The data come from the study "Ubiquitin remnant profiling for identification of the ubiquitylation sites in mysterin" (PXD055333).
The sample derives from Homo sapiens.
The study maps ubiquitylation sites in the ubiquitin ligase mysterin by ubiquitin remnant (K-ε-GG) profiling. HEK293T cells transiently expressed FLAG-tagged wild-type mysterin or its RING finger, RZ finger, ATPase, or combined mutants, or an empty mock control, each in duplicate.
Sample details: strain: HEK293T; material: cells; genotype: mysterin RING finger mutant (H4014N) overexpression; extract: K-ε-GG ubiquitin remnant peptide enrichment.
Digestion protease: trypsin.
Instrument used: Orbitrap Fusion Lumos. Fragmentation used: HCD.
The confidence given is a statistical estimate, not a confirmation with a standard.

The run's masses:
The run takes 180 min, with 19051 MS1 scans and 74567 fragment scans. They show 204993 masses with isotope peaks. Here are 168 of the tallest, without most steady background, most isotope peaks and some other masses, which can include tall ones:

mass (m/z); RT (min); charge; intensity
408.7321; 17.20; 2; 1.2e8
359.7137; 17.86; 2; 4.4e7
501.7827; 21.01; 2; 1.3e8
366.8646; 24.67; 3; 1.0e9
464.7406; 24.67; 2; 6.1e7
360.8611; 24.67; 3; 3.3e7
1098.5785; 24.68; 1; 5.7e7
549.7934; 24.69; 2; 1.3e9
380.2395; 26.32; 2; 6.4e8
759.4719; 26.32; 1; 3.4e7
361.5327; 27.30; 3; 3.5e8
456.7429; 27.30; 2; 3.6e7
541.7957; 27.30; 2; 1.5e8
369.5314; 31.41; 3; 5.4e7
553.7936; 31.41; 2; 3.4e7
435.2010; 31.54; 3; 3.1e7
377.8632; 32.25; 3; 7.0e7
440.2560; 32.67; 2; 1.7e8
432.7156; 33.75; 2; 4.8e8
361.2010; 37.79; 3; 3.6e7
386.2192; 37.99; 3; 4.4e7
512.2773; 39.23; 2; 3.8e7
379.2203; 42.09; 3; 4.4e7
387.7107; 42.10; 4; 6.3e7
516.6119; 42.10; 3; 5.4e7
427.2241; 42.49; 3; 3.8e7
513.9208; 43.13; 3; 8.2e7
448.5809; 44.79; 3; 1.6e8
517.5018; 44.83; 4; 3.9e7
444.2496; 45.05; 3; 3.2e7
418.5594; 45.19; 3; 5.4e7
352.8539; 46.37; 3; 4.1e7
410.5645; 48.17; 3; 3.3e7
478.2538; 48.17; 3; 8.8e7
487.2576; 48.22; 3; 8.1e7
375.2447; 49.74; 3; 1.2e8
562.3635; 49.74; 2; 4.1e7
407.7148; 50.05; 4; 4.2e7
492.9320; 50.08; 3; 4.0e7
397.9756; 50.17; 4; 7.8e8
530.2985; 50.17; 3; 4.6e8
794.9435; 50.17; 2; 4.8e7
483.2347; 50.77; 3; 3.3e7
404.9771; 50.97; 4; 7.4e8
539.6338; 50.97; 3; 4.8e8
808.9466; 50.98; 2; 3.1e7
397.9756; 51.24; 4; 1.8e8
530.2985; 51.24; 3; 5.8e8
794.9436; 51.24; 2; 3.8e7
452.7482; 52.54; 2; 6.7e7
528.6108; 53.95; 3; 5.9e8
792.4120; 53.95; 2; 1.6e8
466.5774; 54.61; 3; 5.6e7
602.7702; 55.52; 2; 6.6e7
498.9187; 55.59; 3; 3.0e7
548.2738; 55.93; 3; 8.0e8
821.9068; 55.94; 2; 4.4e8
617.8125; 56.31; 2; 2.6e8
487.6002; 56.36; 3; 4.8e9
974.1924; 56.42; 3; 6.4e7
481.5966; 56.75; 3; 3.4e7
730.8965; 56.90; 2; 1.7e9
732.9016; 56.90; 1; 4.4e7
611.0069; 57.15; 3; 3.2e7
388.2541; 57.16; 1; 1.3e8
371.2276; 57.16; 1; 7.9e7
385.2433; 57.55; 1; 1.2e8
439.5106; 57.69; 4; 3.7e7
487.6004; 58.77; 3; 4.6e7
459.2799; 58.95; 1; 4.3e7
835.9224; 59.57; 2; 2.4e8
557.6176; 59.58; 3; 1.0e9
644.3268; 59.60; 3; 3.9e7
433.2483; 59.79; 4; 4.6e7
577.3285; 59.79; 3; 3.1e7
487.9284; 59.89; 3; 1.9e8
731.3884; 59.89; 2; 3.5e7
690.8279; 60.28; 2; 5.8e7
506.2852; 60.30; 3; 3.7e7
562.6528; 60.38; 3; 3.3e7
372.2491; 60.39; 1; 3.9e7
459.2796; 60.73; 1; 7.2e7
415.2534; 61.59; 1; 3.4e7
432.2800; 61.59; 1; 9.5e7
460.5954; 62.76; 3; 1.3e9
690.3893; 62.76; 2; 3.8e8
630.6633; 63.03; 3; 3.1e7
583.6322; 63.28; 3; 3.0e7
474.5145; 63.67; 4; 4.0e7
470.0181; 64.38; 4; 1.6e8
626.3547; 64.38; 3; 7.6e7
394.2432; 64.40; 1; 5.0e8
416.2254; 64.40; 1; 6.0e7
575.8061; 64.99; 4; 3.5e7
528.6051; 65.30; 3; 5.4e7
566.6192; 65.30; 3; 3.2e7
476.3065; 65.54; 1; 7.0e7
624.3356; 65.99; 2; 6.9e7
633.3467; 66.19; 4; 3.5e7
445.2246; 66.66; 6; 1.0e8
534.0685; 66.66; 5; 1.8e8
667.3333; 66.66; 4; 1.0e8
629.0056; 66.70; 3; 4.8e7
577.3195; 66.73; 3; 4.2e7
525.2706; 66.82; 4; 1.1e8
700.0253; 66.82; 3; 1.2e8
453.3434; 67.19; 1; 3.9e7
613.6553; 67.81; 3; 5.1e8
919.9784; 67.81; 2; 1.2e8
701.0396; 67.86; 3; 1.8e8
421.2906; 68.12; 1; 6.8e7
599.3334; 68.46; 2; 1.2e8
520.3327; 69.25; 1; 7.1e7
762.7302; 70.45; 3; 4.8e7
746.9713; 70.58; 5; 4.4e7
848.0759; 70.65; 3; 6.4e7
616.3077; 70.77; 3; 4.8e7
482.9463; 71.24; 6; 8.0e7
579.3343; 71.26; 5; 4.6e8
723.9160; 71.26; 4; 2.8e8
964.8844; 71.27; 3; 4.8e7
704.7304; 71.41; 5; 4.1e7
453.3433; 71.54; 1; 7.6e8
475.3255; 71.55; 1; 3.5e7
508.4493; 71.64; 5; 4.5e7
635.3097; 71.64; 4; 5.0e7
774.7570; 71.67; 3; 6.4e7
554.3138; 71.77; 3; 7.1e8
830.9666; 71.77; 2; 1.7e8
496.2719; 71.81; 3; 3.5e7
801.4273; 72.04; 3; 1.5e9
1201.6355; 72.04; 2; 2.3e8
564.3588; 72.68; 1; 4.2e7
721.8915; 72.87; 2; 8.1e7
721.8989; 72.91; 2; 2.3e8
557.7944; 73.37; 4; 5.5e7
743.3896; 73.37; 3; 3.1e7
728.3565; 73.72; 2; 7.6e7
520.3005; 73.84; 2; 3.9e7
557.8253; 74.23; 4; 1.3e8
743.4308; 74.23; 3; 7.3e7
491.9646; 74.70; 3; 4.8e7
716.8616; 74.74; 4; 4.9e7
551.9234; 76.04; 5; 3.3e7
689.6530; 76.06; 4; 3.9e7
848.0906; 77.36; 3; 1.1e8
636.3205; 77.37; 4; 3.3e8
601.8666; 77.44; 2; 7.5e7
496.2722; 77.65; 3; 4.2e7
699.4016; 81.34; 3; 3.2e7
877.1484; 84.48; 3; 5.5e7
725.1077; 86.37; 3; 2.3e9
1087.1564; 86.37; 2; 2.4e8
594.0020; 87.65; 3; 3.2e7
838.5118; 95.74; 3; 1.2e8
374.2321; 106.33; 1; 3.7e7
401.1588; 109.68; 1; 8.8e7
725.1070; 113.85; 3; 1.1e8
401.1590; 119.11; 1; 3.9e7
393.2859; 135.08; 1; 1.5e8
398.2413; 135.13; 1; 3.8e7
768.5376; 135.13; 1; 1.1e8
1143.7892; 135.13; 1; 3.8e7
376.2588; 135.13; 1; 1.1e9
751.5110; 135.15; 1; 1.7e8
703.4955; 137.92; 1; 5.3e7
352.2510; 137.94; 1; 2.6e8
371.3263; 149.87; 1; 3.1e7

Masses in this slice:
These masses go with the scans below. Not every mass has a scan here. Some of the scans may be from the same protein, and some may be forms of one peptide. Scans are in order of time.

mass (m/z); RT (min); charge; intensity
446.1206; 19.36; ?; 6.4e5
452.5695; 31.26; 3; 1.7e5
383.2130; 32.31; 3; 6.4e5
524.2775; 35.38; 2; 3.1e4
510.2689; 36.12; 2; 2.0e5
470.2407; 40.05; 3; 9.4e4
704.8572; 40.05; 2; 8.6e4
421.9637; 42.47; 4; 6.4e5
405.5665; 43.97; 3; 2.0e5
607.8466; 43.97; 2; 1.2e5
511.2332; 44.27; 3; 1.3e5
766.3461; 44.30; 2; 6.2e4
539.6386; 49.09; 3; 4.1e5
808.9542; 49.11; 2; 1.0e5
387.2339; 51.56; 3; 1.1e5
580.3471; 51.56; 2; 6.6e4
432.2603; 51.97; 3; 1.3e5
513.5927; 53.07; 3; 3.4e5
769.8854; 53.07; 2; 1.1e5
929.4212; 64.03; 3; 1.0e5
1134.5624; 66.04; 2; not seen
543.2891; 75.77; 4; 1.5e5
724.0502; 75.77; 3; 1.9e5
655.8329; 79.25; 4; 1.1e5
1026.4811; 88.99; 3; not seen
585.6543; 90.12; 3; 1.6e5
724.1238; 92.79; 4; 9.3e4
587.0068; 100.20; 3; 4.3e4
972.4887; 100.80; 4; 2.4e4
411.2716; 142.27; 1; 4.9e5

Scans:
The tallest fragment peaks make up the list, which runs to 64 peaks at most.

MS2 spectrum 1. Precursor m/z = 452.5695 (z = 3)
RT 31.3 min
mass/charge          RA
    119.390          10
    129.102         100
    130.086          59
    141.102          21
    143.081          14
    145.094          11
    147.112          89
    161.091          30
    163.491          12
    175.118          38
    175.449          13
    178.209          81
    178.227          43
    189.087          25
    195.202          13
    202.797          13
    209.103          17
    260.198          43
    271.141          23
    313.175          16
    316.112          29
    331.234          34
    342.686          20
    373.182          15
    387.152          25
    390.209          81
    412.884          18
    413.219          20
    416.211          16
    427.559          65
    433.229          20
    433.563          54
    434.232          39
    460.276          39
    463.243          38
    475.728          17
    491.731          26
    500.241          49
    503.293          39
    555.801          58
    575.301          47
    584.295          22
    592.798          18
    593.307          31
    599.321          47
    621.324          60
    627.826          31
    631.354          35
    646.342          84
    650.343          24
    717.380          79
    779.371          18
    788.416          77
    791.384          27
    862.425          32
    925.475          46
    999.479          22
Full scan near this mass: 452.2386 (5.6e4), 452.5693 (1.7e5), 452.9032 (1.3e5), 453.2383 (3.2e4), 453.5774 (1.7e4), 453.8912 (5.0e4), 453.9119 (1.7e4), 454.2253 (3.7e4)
Fragment annotation:
147.112 y1 +K
260.198 y2 +L
331.234 y3 +A
460.276 y4 +E
575.301 y5 +D
646.342 y6 +A
717.380 y7 +A
788.416 y8 +A
925.475 y9 +H
463.243 y9(2+)
627.826 y11(2+) +SK[+114.0429]
189.087 b2 +TS
129.102 y1-H2O
130.086 y1-NH3
413.219 b3-H2O
161.091 a2
316.112 int(ADE)
387.152 int(AADE)
Call: TSK[+114.0429]HAAADEALK
Posterior probability: 99%
Alternatives: none in contention
Protein: NF-kappa-B-repressing factor (NKRF, O15226)

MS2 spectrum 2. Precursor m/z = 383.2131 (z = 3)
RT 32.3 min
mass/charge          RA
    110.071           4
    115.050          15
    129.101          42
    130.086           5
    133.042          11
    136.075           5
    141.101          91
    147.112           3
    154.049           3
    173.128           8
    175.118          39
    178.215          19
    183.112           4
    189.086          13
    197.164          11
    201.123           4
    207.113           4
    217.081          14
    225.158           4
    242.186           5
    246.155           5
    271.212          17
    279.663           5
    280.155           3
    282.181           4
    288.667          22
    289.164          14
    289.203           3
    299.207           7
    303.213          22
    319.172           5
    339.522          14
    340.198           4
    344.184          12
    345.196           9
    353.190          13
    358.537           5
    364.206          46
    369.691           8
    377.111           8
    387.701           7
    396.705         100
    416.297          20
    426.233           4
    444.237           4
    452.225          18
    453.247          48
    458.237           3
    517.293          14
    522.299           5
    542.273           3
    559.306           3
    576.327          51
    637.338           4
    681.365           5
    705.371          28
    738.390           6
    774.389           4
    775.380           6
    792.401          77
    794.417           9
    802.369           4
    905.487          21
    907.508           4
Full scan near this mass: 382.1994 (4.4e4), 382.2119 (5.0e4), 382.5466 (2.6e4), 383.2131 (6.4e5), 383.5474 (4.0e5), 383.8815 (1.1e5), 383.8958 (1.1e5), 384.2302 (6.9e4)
Fragment annotation:
175.118 y1 +R
303.213 y2 +K
416.297 y3 +L
576.327 y4 +C[+57.0215]
288.667 y4(2+)
705.371 y5 +E
353.190 y5(2+)
792.401 y6 +S
396.705 y6(2+)
905.487 y7 +L
453.247 y7(2+)
559.306 y4-NH3
280.155 y4-NH3(2+)
344.184 y5-H2O(2+)
774.389 y6-H2O
775.380 y6-NH3
387.701 y6-H2O(2+)
444.237 y7-H2O(2+)
426.233 b3-NH3
173.128 int(LS-CO)
183.112 int(LS-H2O)
189.086 int(SE-CO)
201.123 int(LS)
217.081 int(SE)
242.186 int(LK)
377.111 int(SEC[+57.0215])
133.042 immonium C(cam)
Call: K[+114.0429]LSEC[+57.0215]LKR
Posterior probability: 99%
Alternatives: none in contention
Protein: Apoptosis regulator BAX (BAX, Q07812)

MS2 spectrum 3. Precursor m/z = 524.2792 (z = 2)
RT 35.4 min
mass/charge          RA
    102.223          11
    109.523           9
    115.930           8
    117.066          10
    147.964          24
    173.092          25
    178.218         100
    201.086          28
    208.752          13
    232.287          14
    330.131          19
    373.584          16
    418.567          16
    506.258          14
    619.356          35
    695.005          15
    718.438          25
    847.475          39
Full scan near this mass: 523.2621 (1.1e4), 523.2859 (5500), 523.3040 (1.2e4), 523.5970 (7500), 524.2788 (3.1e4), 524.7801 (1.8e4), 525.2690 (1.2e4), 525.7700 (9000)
Fragment annotation:
619.356 y4
718.438 y5 +V
847.475 y6 +E
201.086 b2 +AE
330.131 b3 +E
173.092 a2
Call: AEEVMK[+114.0429]VK
Posterior probability: 50%
Alternatives: AEEVMKVK[+114.0429] (40%)
Localization is not certain.
Protein: Intraflagellar transport protein 140 homolog (IFT140, Q96RY7)

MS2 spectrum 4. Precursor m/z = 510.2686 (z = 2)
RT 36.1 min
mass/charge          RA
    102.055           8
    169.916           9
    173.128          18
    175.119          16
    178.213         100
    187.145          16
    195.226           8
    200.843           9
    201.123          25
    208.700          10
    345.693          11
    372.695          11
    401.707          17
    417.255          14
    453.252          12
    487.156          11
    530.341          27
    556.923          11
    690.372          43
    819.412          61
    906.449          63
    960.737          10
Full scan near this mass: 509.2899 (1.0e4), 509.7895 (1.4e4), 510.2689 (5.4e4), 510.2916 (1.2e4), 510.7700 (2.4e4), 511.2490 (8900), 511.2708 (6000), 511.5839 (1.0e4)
Fragment annotation:
175.119 y1 +R
417.255 y2 +K[+114.0429]
530.341 y3 +L
690.372 y4 +C[+57.0215]
345.693 y4(2+)
819.412 y5 +E
906.449 y6 +S
201.123 b2 +LS
173.128 a2
102.055 immonium E
Call: LSEC[+57.0215]LK[+114.0429]R
Posterior probability: 99%
Alternatives: none in contention
Protein: Apoptosis regulator BAX (BAX, Q07812)

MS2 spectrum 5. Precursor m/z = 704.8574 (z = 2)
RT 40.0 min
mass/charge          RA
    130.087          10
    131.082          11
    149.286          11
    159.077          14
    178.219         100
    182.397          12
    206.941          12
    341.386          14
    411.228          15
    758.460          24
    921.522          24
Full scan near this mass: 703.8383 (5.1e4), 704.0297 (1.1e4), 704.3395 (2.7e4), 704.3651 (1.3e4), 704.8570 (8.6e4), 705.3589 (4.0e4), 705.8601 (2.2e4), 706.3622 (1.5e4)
Fragment annotation:
758.460 y5
921.522 y6 +Y
159.077 b2 +SA
130.087 y1-NH3
131.082 a2
Call: SAEEAYK[+114.0429]QQIK
Posterior probability: 85%
Alternatives: none in contention
Protein: NF-kappa-B-repressing factor (NKRF, O15226)

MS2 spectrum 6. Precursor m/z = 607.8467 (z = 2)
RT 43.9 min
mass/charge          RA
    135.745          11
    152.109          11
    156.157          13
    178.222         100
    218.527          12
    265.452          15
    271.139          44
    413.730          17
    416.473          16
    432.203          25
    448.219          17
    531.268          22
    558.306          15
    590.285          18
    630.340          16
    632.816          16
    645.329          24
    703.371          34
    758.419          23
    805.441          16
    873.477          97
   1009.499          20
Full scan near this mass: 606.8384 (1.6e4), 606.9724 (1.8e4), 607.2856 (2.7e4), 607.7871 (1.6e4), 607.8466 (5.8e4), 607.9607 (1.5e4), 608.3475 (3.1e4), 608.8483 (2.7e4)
Fragment annotation:
448.219 y4
590.285 y6 +AA
703.371 y7 +L
873.477 y9 +GL
558.306 y10(2+) +K[+114.0429]
Call: VK[+114.0429]GLLAAGTDR
Posterior probability: 99%
Alternatives: none in contention
Protein: Intraflagellar transport protein 140 homolog (IFT140, Q96RY7)

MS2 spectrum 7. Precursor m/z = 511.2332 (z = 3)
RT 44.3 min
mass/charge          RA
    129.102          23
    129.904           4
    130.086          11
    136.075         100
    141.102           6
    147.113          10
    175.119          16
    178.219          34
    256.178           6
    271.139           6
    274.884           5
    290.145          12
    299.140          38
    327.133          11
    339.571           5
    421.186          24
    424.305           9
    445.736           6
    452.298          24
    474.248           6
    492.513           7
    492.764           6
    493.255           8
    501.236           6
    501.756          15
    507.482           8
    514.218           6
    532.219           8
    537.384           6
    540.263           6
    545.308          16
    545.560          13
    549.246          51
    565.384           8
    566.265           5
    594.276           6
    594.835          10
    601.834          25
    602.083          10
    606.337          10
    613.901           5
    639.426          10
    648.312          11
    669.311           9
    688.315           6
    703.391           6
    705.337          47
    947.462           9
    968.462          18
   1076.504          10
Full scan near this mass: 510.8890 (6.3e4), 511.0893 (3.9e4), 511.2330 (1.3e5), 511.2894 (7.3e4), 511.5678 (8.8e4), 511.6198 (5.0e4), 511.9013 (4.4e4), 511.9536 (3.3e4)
Fragment annotation:
175.119 y1 +R
290.145 y2 +D
421.186 y3 +M
549.246 y4 +Q
648.312 y5 +V
705.337 y6 +G
947.462 y7 +K[+114.0429]
1076.504 y8 +E
327.133 b2 +YY
532.219 y4-NH3
688.315 y6-NH3
594.276 y9-H2O(2+)
299.140 a2
136.075 immonium Y
Call: YYEEK[+114.0429]GVQMDR
Posterior probability: 99%
Alternatives: none in contention
Protein: Intraflagellar transport protein 140 homolog (IFT140, Q96RY7)

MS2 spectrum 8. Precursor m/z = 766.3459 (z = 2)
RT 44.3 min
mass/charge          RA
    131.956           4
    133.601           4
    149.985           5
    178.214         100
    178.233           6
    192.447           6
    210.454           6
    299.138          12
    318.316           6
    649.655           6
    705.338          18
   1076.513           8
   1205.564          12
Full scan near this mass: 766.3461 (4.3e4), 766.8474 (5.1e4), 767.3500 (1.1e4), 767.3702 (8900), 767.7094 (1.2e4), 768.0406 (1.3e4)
Fragment annotation:
705.338 y6
1076.513 y8 +EK[+114.0429]
1205.564 y9 +E
299.138 a2
Call: YYEEK[+114.0429]GVQMDR
Posterior probability: 90%
Alternatives: none in contention
Protein: Intraflagellar transport protein 140 homolog (IFT140, Q96RY7)

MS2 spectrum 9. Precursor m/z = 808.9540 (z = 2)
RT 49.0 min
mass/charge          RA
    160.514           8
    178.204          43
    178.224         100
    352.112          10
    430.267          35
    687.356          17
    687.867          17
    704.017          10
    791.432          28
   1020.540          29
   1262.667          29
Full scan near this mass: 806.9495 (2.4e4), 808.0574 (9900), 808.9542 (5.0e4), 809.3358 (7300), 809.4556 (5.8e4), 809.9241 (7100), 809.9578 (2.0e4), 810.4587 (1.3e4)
Fragment annotation:
430.267 y4
791.432 y7 +PTY
1020.540 y9 +TQ
1262.667 y10 +K[+114.0429]
687.356 y11-NH3(2+)
Call: ILQK[+114.0429]TQPTYPSVK
Posterior probability: 90%
Alternatives: none in contention
Protein: NF-kappa-B-repressing factor (NKRF, O15226)

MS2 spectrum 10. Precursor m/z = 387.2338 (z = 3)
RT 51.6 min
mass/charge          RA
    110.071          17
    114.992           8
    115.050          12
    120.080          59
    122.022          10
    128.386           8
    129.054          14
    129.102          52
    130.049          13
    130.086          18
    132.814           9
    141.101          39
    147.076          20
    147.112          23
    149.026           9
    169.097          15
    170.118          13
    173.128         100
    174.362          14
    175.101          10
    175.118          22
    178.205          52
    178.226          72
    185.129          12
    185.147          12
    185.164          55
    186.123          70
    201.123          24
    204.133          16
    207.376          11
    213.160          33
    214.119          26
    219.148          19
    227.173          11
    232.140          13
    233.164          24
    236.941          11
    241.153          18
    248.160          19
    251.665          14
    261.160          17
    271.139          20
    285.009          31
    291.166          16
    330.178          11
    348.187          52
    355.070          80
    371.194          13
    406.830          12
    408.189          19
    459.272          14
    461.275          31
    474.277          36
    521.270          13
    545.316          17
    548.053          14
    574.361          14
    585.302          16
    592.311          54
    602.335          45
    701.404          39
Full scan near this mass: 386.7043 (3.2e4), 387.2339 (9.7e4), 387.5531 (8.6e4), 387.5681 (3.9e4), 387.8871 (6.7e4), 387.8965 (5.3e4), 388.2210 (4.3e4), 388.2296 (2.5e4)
Fragment annotation:
147.112 y1 +K
248.160 y2 +T
408.189 y3 +C[+57.0215]
521.270 y4 +L
592.311 y5 +A
474.277 y7(2+) +LK[+114.0429]
213.160 b2 +LV
129.102 y1-H2O
130.086 y1-NH3
185.164 a2
Call: LVLK[+114.0429]ALC[+57.0215]TK
Posterior probability: 99%
Alternatives: none in contention
Protein: Apoptosis regulator BAX (BAX, Q07812)

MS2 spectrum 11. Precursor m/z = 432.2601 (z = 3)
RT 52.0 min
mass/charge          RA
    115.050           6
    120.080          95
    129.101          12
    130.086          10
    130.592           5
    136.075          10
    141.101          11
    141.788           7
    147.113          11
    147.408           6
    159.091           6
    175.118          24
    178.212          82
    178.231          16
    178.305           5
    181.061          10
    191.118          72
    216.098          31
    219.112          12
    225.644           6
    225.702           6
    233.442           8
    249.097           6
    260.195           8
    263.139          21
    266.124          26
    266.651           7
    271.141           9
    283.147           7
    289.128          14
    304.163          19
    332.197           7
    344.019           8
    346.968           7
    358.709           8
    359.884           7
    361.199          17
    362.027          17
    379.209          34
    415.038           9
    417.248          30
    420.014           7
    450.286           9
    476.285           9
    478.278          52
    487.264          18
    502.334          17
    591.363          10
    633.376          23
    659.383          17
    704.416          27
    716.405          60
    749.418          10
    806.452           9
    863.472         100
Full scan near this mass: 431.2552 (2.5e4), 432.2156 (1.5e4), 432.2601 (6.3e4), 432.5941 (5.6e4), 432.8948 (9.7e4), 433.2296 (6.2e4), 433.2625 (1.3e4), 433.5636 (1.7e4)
Fragment annotation:
147.113 y1 +K
260.195 y2 +L
502.334 y3 +K[+114.0429]
633.376 y4 +M
704.416 y5 +A
266.124 b2 +HQ
379.209 b3 +L
478.278 b4 +V
591.363 b5 +L
129.101 y1-H2O
130.086 y1-NH3
249.097 b2-NH3
361.199 b3-H2O
450.286 a4
Call: HQLVLAMK[+114.0429]LK
Posterior probability: 99%
Alternatives: none in contention
Protein: Tetratricopeptide repeat protein 28 (TTC28, Q96AY4)

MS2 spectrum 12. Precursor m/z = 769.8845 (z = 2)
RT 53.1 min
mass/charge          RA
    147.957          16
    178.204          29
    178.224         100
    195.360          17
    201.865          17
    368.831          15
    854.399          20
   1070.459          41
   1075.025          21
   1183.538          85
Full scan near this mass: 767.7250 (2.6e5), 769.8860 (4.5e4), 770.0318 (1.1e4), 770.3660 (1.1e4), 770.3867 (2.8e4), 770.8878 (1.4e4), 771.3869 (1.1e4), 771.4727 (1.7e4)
Fragment annotation:
854.399 y7
1070.459 y9 +TD
1183.538 y10 +L
Call: K[+114.0429]LLTDGYAC[+57.0215]EVR
Posterior probability: 90%
Alternatives: none in contention
Protein: NF-kappa-B-repressing factor (NKRF, O15226)

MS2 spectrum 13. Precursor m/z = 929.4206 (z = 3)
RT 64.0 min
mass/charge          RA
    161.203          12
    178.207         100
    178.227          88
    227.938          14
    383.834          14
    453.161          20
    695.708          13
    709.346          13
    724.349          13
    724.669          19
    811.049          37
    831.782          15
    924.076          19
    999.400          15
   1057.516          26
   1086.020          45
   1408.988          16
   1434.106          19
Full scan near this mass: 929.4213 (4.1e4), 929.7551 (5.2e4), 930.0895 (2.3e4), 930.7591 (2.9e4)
Fragment annotation:
1057.516 y17(2+)
1086.020 y18(2+) +G
811.049 y20(3+) +PY
453.161 b4
999.400 b9
Call: [-17.0265]-QEDPYGPQTK[+114.0429]EVNEQTHFASMPR
Posterior probability: 60%
Alternatives: none in contention
Protein: NF-kappa-B-repressing factor (NKRF, O15226), if the peptide is right

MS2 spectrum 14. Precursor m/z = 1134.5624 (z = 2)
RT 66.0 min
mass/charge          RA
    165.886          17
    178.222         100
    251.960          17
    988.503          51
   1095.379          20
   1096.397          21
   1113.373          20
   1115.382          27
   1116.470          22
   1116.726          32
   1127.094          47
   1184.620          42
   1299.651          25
Fragment annotation:
988.503 y8
1184.620 y10 +PV
1299.651 y11 +D
Call: MGGEAPELALDPVPQDASTK[+114.0429]K
Posterior probability: 55%
Alternatives: MGGEAPELALDPVPQDASTKK[+114.0429] (5%)
Localization is not certain.
Protein: Apoptosis regulator BAX (BAX, Q07812), if the peptide is right

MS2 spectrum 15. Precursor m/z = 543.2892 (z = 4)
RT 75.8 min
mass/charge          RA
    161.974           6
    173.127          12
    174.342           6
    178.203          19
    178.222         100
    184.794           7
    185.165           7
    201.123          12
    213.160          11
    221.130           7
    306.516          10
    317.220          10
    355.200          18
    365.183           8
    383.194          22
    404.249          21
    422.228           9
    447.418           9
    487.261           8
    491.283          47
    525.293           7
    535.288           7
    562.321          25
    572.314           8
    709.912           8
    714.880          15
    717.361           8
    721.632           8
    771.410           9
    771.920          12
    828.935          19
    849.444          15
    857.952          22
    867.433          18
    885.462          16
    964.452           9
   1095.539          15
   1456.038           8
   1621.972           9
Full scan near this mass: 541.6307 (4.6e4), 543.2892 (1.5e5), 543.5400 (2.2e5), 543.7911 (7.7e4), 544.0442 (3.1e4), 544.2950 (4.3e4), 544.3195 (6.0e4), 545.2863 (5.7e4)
Fragment annotation:
317.220 y3 +GLK
404.249 y4 +S
491.283 y5 +S
562.321 y6 +A
714.880 y13(2+)
771.410 y14(2+) +L
828.935 y15(2+) +D
885.462 y16(2+) +L
383.194 b4-H2O
Call: EASLLDLK[+114.0429]EHASSLASSGLK
Posterior probability: 90%
Alternatives: none in contention
Protein: ELKS/Rab6-interacting/CAST family member 1 (ERC1, Q8IUD2)

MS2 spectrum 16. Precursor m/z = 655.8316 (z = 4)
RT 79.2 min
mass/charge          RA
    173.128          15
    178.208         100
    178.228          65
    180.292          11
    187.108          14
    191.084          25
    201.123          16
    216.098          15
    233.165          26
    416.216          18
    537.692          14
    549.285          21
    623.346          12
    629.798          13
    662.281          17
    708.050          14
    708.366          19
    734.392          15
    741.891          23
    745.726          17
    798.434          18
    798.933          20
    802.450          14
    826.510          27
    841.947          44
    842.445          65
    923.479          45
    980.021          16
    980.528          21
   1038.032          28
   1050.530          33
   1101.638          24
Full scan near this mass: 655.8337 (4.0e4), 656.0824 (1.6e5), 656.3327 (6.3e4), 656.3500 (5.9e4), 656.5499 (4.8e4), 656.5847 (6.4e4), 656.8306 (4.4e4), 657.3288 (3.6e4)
Fragment annotation:
826.510 y6
1101.638 y8 +FQ
741.891 y11(2+) +DEH
798.434 y12(2+) +I
841.947 y13(2+) +S
923.479 y14(2+) +Y
980.021 y15(2+) +L
662.281 b7
191.084 a2
216.098 int(GGT)
798.933 y12(2+) 13C
842.445 y13(2+) 13C
980.528 y15(2+) 13C
Call: SMGGTLDLYSIDEHFQPKQIVK[+114.0429]
Posterior probability: 60%
Alternatives: SMGGTLDLYSIDEHFQPK[+114.0429]QIVK (25%)
Localization is not certain.
Protein: Prolyl 3-hydroxylase OGFOD1 (OGFOD1, Q8N543)

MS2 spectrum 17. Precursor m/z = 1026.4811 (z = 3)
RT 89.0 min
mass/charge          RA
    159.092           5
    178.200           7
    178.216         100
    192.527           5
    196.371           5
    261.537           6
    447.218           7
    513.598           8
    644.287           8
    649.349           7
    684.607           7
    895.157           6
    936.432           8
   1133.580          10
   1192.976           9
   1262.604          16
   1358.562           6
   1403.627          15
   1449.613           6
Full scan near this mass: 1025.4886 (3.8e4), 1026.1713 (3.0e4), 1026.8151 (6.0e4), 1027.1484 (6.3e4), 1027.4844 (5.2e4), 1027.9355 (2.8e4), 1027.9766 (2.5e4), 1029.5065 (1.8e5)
Fragment annotation:
649.349 y4
1133.580 y8
1262.604 y9 +E
1403.627 y23(2+)
159.092 immonium W
Call: GLTPPASYNLDDDQAAWENELQK[+114.0429]MTR
Posterior probability: 60%
Alternatives: none in contention
Protein: ELKS/Rab6-interacting/CAST family member 1 (ERC1, Q8IUD2), if the peptide is right

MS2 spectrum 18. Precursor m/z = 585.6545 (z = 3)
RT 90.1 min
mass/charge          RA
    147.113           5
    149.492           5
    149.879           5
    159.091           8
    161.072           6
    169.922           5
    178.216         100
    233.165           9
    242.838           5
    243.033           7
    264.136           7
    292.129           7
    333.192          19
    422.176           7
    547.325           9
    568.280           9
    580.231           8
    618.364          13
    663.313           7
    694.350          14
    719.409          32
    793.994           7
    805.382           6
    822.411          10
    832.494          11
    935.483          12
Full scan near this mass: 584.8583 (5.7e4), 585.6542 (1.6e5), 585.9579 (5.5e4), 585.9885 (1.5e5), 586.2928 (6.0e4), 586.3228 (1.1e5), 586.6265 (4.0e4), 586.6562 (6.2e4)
Fragment annotation:
147.113 y1 +K
333.192 y2 +W
547.325 y4 +TI
618.364 y5 +A
719.409 y6 +T
832.494 y7 +L
292.129 b2 +QY
422.176 b3-NH3
663.313 b5-H2O
264.136 a2
159.091 immonium W
Call: QYFIEK[+114.0429]LTATIWK
Posterior probability: 99%
Alternatives: none in contention
Protein: NF-kappa-B-repressing factor (NKRF, O15226)

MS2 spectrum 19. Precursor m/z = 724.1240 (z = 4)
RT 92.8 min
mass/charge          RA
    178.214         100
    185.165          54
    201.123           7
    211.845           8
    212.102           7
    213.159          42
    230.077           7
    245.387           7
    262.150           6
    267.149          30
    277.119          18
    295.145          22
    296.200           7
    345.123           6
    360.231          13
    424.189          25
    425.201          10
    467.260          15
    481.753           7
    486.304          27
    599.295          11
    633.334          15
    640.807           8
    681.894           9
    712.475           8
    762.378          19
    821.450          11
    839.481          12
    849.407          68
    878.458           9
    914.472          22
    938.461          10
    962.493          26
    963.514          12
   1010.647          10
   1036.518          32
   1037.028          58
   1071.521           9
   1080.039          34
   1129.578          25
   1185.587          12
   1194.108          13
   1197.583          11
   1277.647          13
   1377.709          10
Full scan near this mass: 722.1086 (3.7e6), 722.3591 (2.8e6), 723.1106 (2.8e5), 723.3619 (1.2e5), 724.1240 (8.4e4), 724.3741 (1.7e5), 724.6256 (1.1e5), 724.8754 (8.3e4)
Fragment annotation:
262.150 y2 +SR
633.334 y4 +EK[+114.0429]
762.378 y5 +E
849.407 y6 +S
425.201 y6(2+)
962.493 y7 +L
481.753 y7(2+)
1277.647 y10 +SEV
938.461 y15(2+)
1036.518 y17(2+) +PV
1080.039 y18(2+) +S
1129.578 y19(2+) +V
1194.108 y20(2+) +E
213.159 b2 +LV
360.231 b3 +F
1071.521 y18-NH3(2+)
1185.587 y20-NH3(2+)
185.165 a2
201.123 int(LS)
267.149 int(FF-CO)
277.119 int(FE)
295.145 int(FF)
424.189 int(FFE)
1037.028 y17(2+) 13C
Call: LVFFEVSPVSFHQVSEVLSEEK[+114.0429]SR
Posterior probability: 99%
Alternatives: none in contention
Protein: Prolyl 3-hydroxylase OGFOD1 (OGFOD1, Q8N543)

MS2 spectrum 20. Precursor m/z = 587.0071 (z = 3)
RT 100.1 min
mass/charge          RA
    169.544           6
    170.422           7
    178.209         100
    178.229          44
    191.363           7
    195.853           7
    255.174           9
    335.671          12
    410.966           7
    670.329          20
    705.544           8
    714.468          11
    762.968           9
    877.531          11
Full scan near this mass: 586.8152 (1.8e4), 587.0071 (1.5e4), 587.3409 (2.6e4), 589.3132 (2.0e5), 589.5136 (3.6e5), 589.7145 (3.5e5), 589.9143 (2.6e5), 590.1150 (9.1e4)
Fragment annotation:
670.329 y5
335.671 y5(2+)
714.468 b6
877.531 b7 +Y
Call: RIAFILYLVPPWDR
Posterior probability: 60%
Alternatives: none in contention
Protein: Prolyl 3-hydroxylase OGFOD1 (OGFOD1, Q8N543), if the peptide is right

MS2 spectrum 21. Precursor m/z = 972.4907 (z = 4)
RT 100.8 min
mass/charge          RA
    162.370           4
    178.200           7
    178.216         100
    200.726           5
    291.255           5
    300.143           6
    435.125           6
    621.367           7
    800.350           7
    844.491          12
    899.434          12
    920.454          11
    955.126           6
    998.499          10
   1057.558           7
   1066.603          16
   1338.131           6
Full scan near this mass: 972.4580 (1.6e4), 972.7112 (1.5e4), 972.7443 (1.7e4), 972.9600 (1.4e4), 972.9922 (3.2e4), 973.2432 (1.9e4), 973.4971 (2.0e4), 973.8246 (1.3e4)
Fragment annotation:
1066.603 y10
800.350 b7
899.434 b8 +V
998.499 b9 +V
Call: HTFGEDLVVC[+57.0215]QIGMSSYEFPPALK[+114.0429]PPEDLVVLGK
Posterior probability: 60%
Alternatives: none in contention
Protein: NF-kappa-B-repressing factor (NKRF, O15226), if the peptide is right

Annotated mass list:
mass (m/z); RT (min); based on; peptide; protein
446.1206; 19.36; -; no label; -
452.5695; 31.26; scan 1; TSK[+114.0429]HAAADEALK; NKRF
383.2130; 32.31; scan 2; K[+114.0429]LSEC[+57.0215]LKR; BAX
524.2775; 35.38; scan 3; AEEVMK[+114.0429]VK (site uncertain); IFT140
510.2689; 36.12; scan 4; LSEC[+57.0215]LK[+114.0429]R; BAX
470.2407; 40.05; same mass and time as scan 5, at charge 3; SAEEAYK[+114.0429]QQIK; NKRF
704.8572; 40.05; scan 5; SAEEAYK[+114.0429]QQIK; NKRF
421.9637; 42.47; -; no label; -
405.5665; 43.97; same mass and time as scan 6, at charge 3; VK[+114.0429]GLLAAGTDR; IFT140
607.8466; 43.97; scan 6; VK[+114.0429]GLLAAGTDR; IFT140
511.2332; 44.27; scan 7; YYEEK[+114.0429]GVQMDR; IFT140
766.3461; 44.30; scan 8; YYEEK[+114.0429]GVQMDR; IFT140
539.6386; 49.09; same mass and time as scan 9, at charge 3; ILQK[+114.0429]TQPTYPSVK; NKRF
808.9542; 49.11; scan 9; ILQK[+114.0429]TQPTYPSVK; NKRF
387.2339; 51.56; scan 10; LVLK[+114.0429]ALC[+57.0215]TK; BAX
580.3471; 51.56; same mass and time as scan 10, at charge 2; LVLK[+114.0429]ALC[+57.0215]TK; BAX
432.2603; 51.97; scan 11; HQLVLAMK[+114.0429]LK; TTC28
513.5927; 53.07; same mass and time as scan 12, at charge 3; K[+114.0429]LLTDGYAC[+57.0215]EVR; NKRF
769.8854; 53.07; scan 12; K[+114.0429]LLTDGYAC[+57.0215]EVR; NKRF
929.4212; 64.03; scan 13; [-17.0265]-QEDPYGPQTK[+114.0429]EVNEQTHFASMPR (uncertain); NKRF, if the peptide is right
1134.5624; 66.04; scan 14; MGGEAPELALDPVPQDASTK[+114.0429]K (uncertain); BAX, if the peptide is right
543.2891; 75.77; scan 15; EASLLDLK[+114.0429]EHASSLASSGLK; ERC1
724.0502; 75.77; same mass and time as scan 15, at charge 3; EASLLDLK[+114.0429]EHASSLASSGLK; ERC1
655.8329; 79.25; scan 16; SMGGTLDLYSIDEHFQPKQIVK[+114.0429] (site uncertain); OGFOD1
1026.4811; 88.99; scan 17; GLTPPASYNLDDDQAAWENELQK[+114.0429]MTR (uncertain); ERC1, if the peptide is right
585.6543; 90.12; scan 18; QYFIEK[+114.0429]LTATIWK; NKRF
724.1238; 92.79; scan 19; LVFFEVSPVSFHQVSEVLSEEK[+114.0429]SR; OGFOD1
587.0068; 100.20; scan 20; RIAFILYLVPPWDR (uncertain); OGFOD1, if the peptide is right
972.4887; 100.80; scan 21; HTFGEDLVVC[+57.0215]QIGMSSYEFPPALK[+114.0429]PPEDLVVLGK (uncertain); NKRF, if the peptide is right
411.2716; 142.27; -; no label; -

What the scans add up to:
- Scans 1, 5, 9, 12 and 18: 5 peptides of NF-kappa-B-repressing factor (NKRF, O15226). These scans cover residues 171-183, 234-245, 396-420 and 540-550 of its 690 residues. Scans 13 and 21 may belong here too.
- Scans 2, 4 and 10: 3 peptides of Apoptosis regulator BAX (BAX, Q07812). These scans cover residues 58-65 and 120-128 of its 192 residues. Scan 14 may belong here too.
- Scans 3, 6, 7 and 8: 3 peptides of Intraflagellar transport protein 140 homolog (IFT140, Q96RY7). These scans cover residues 265-272, 335-345 and 1073-1083 of its 1462 residues.
- Scans 16 and 19: 2 peptides of Prolyl 3-hydroxylase OGFOD1 (OGFOD1, Q8N543). These scans cover residues 177-198 and 207-230 of its 542 residues. Scan 20 may belong here too.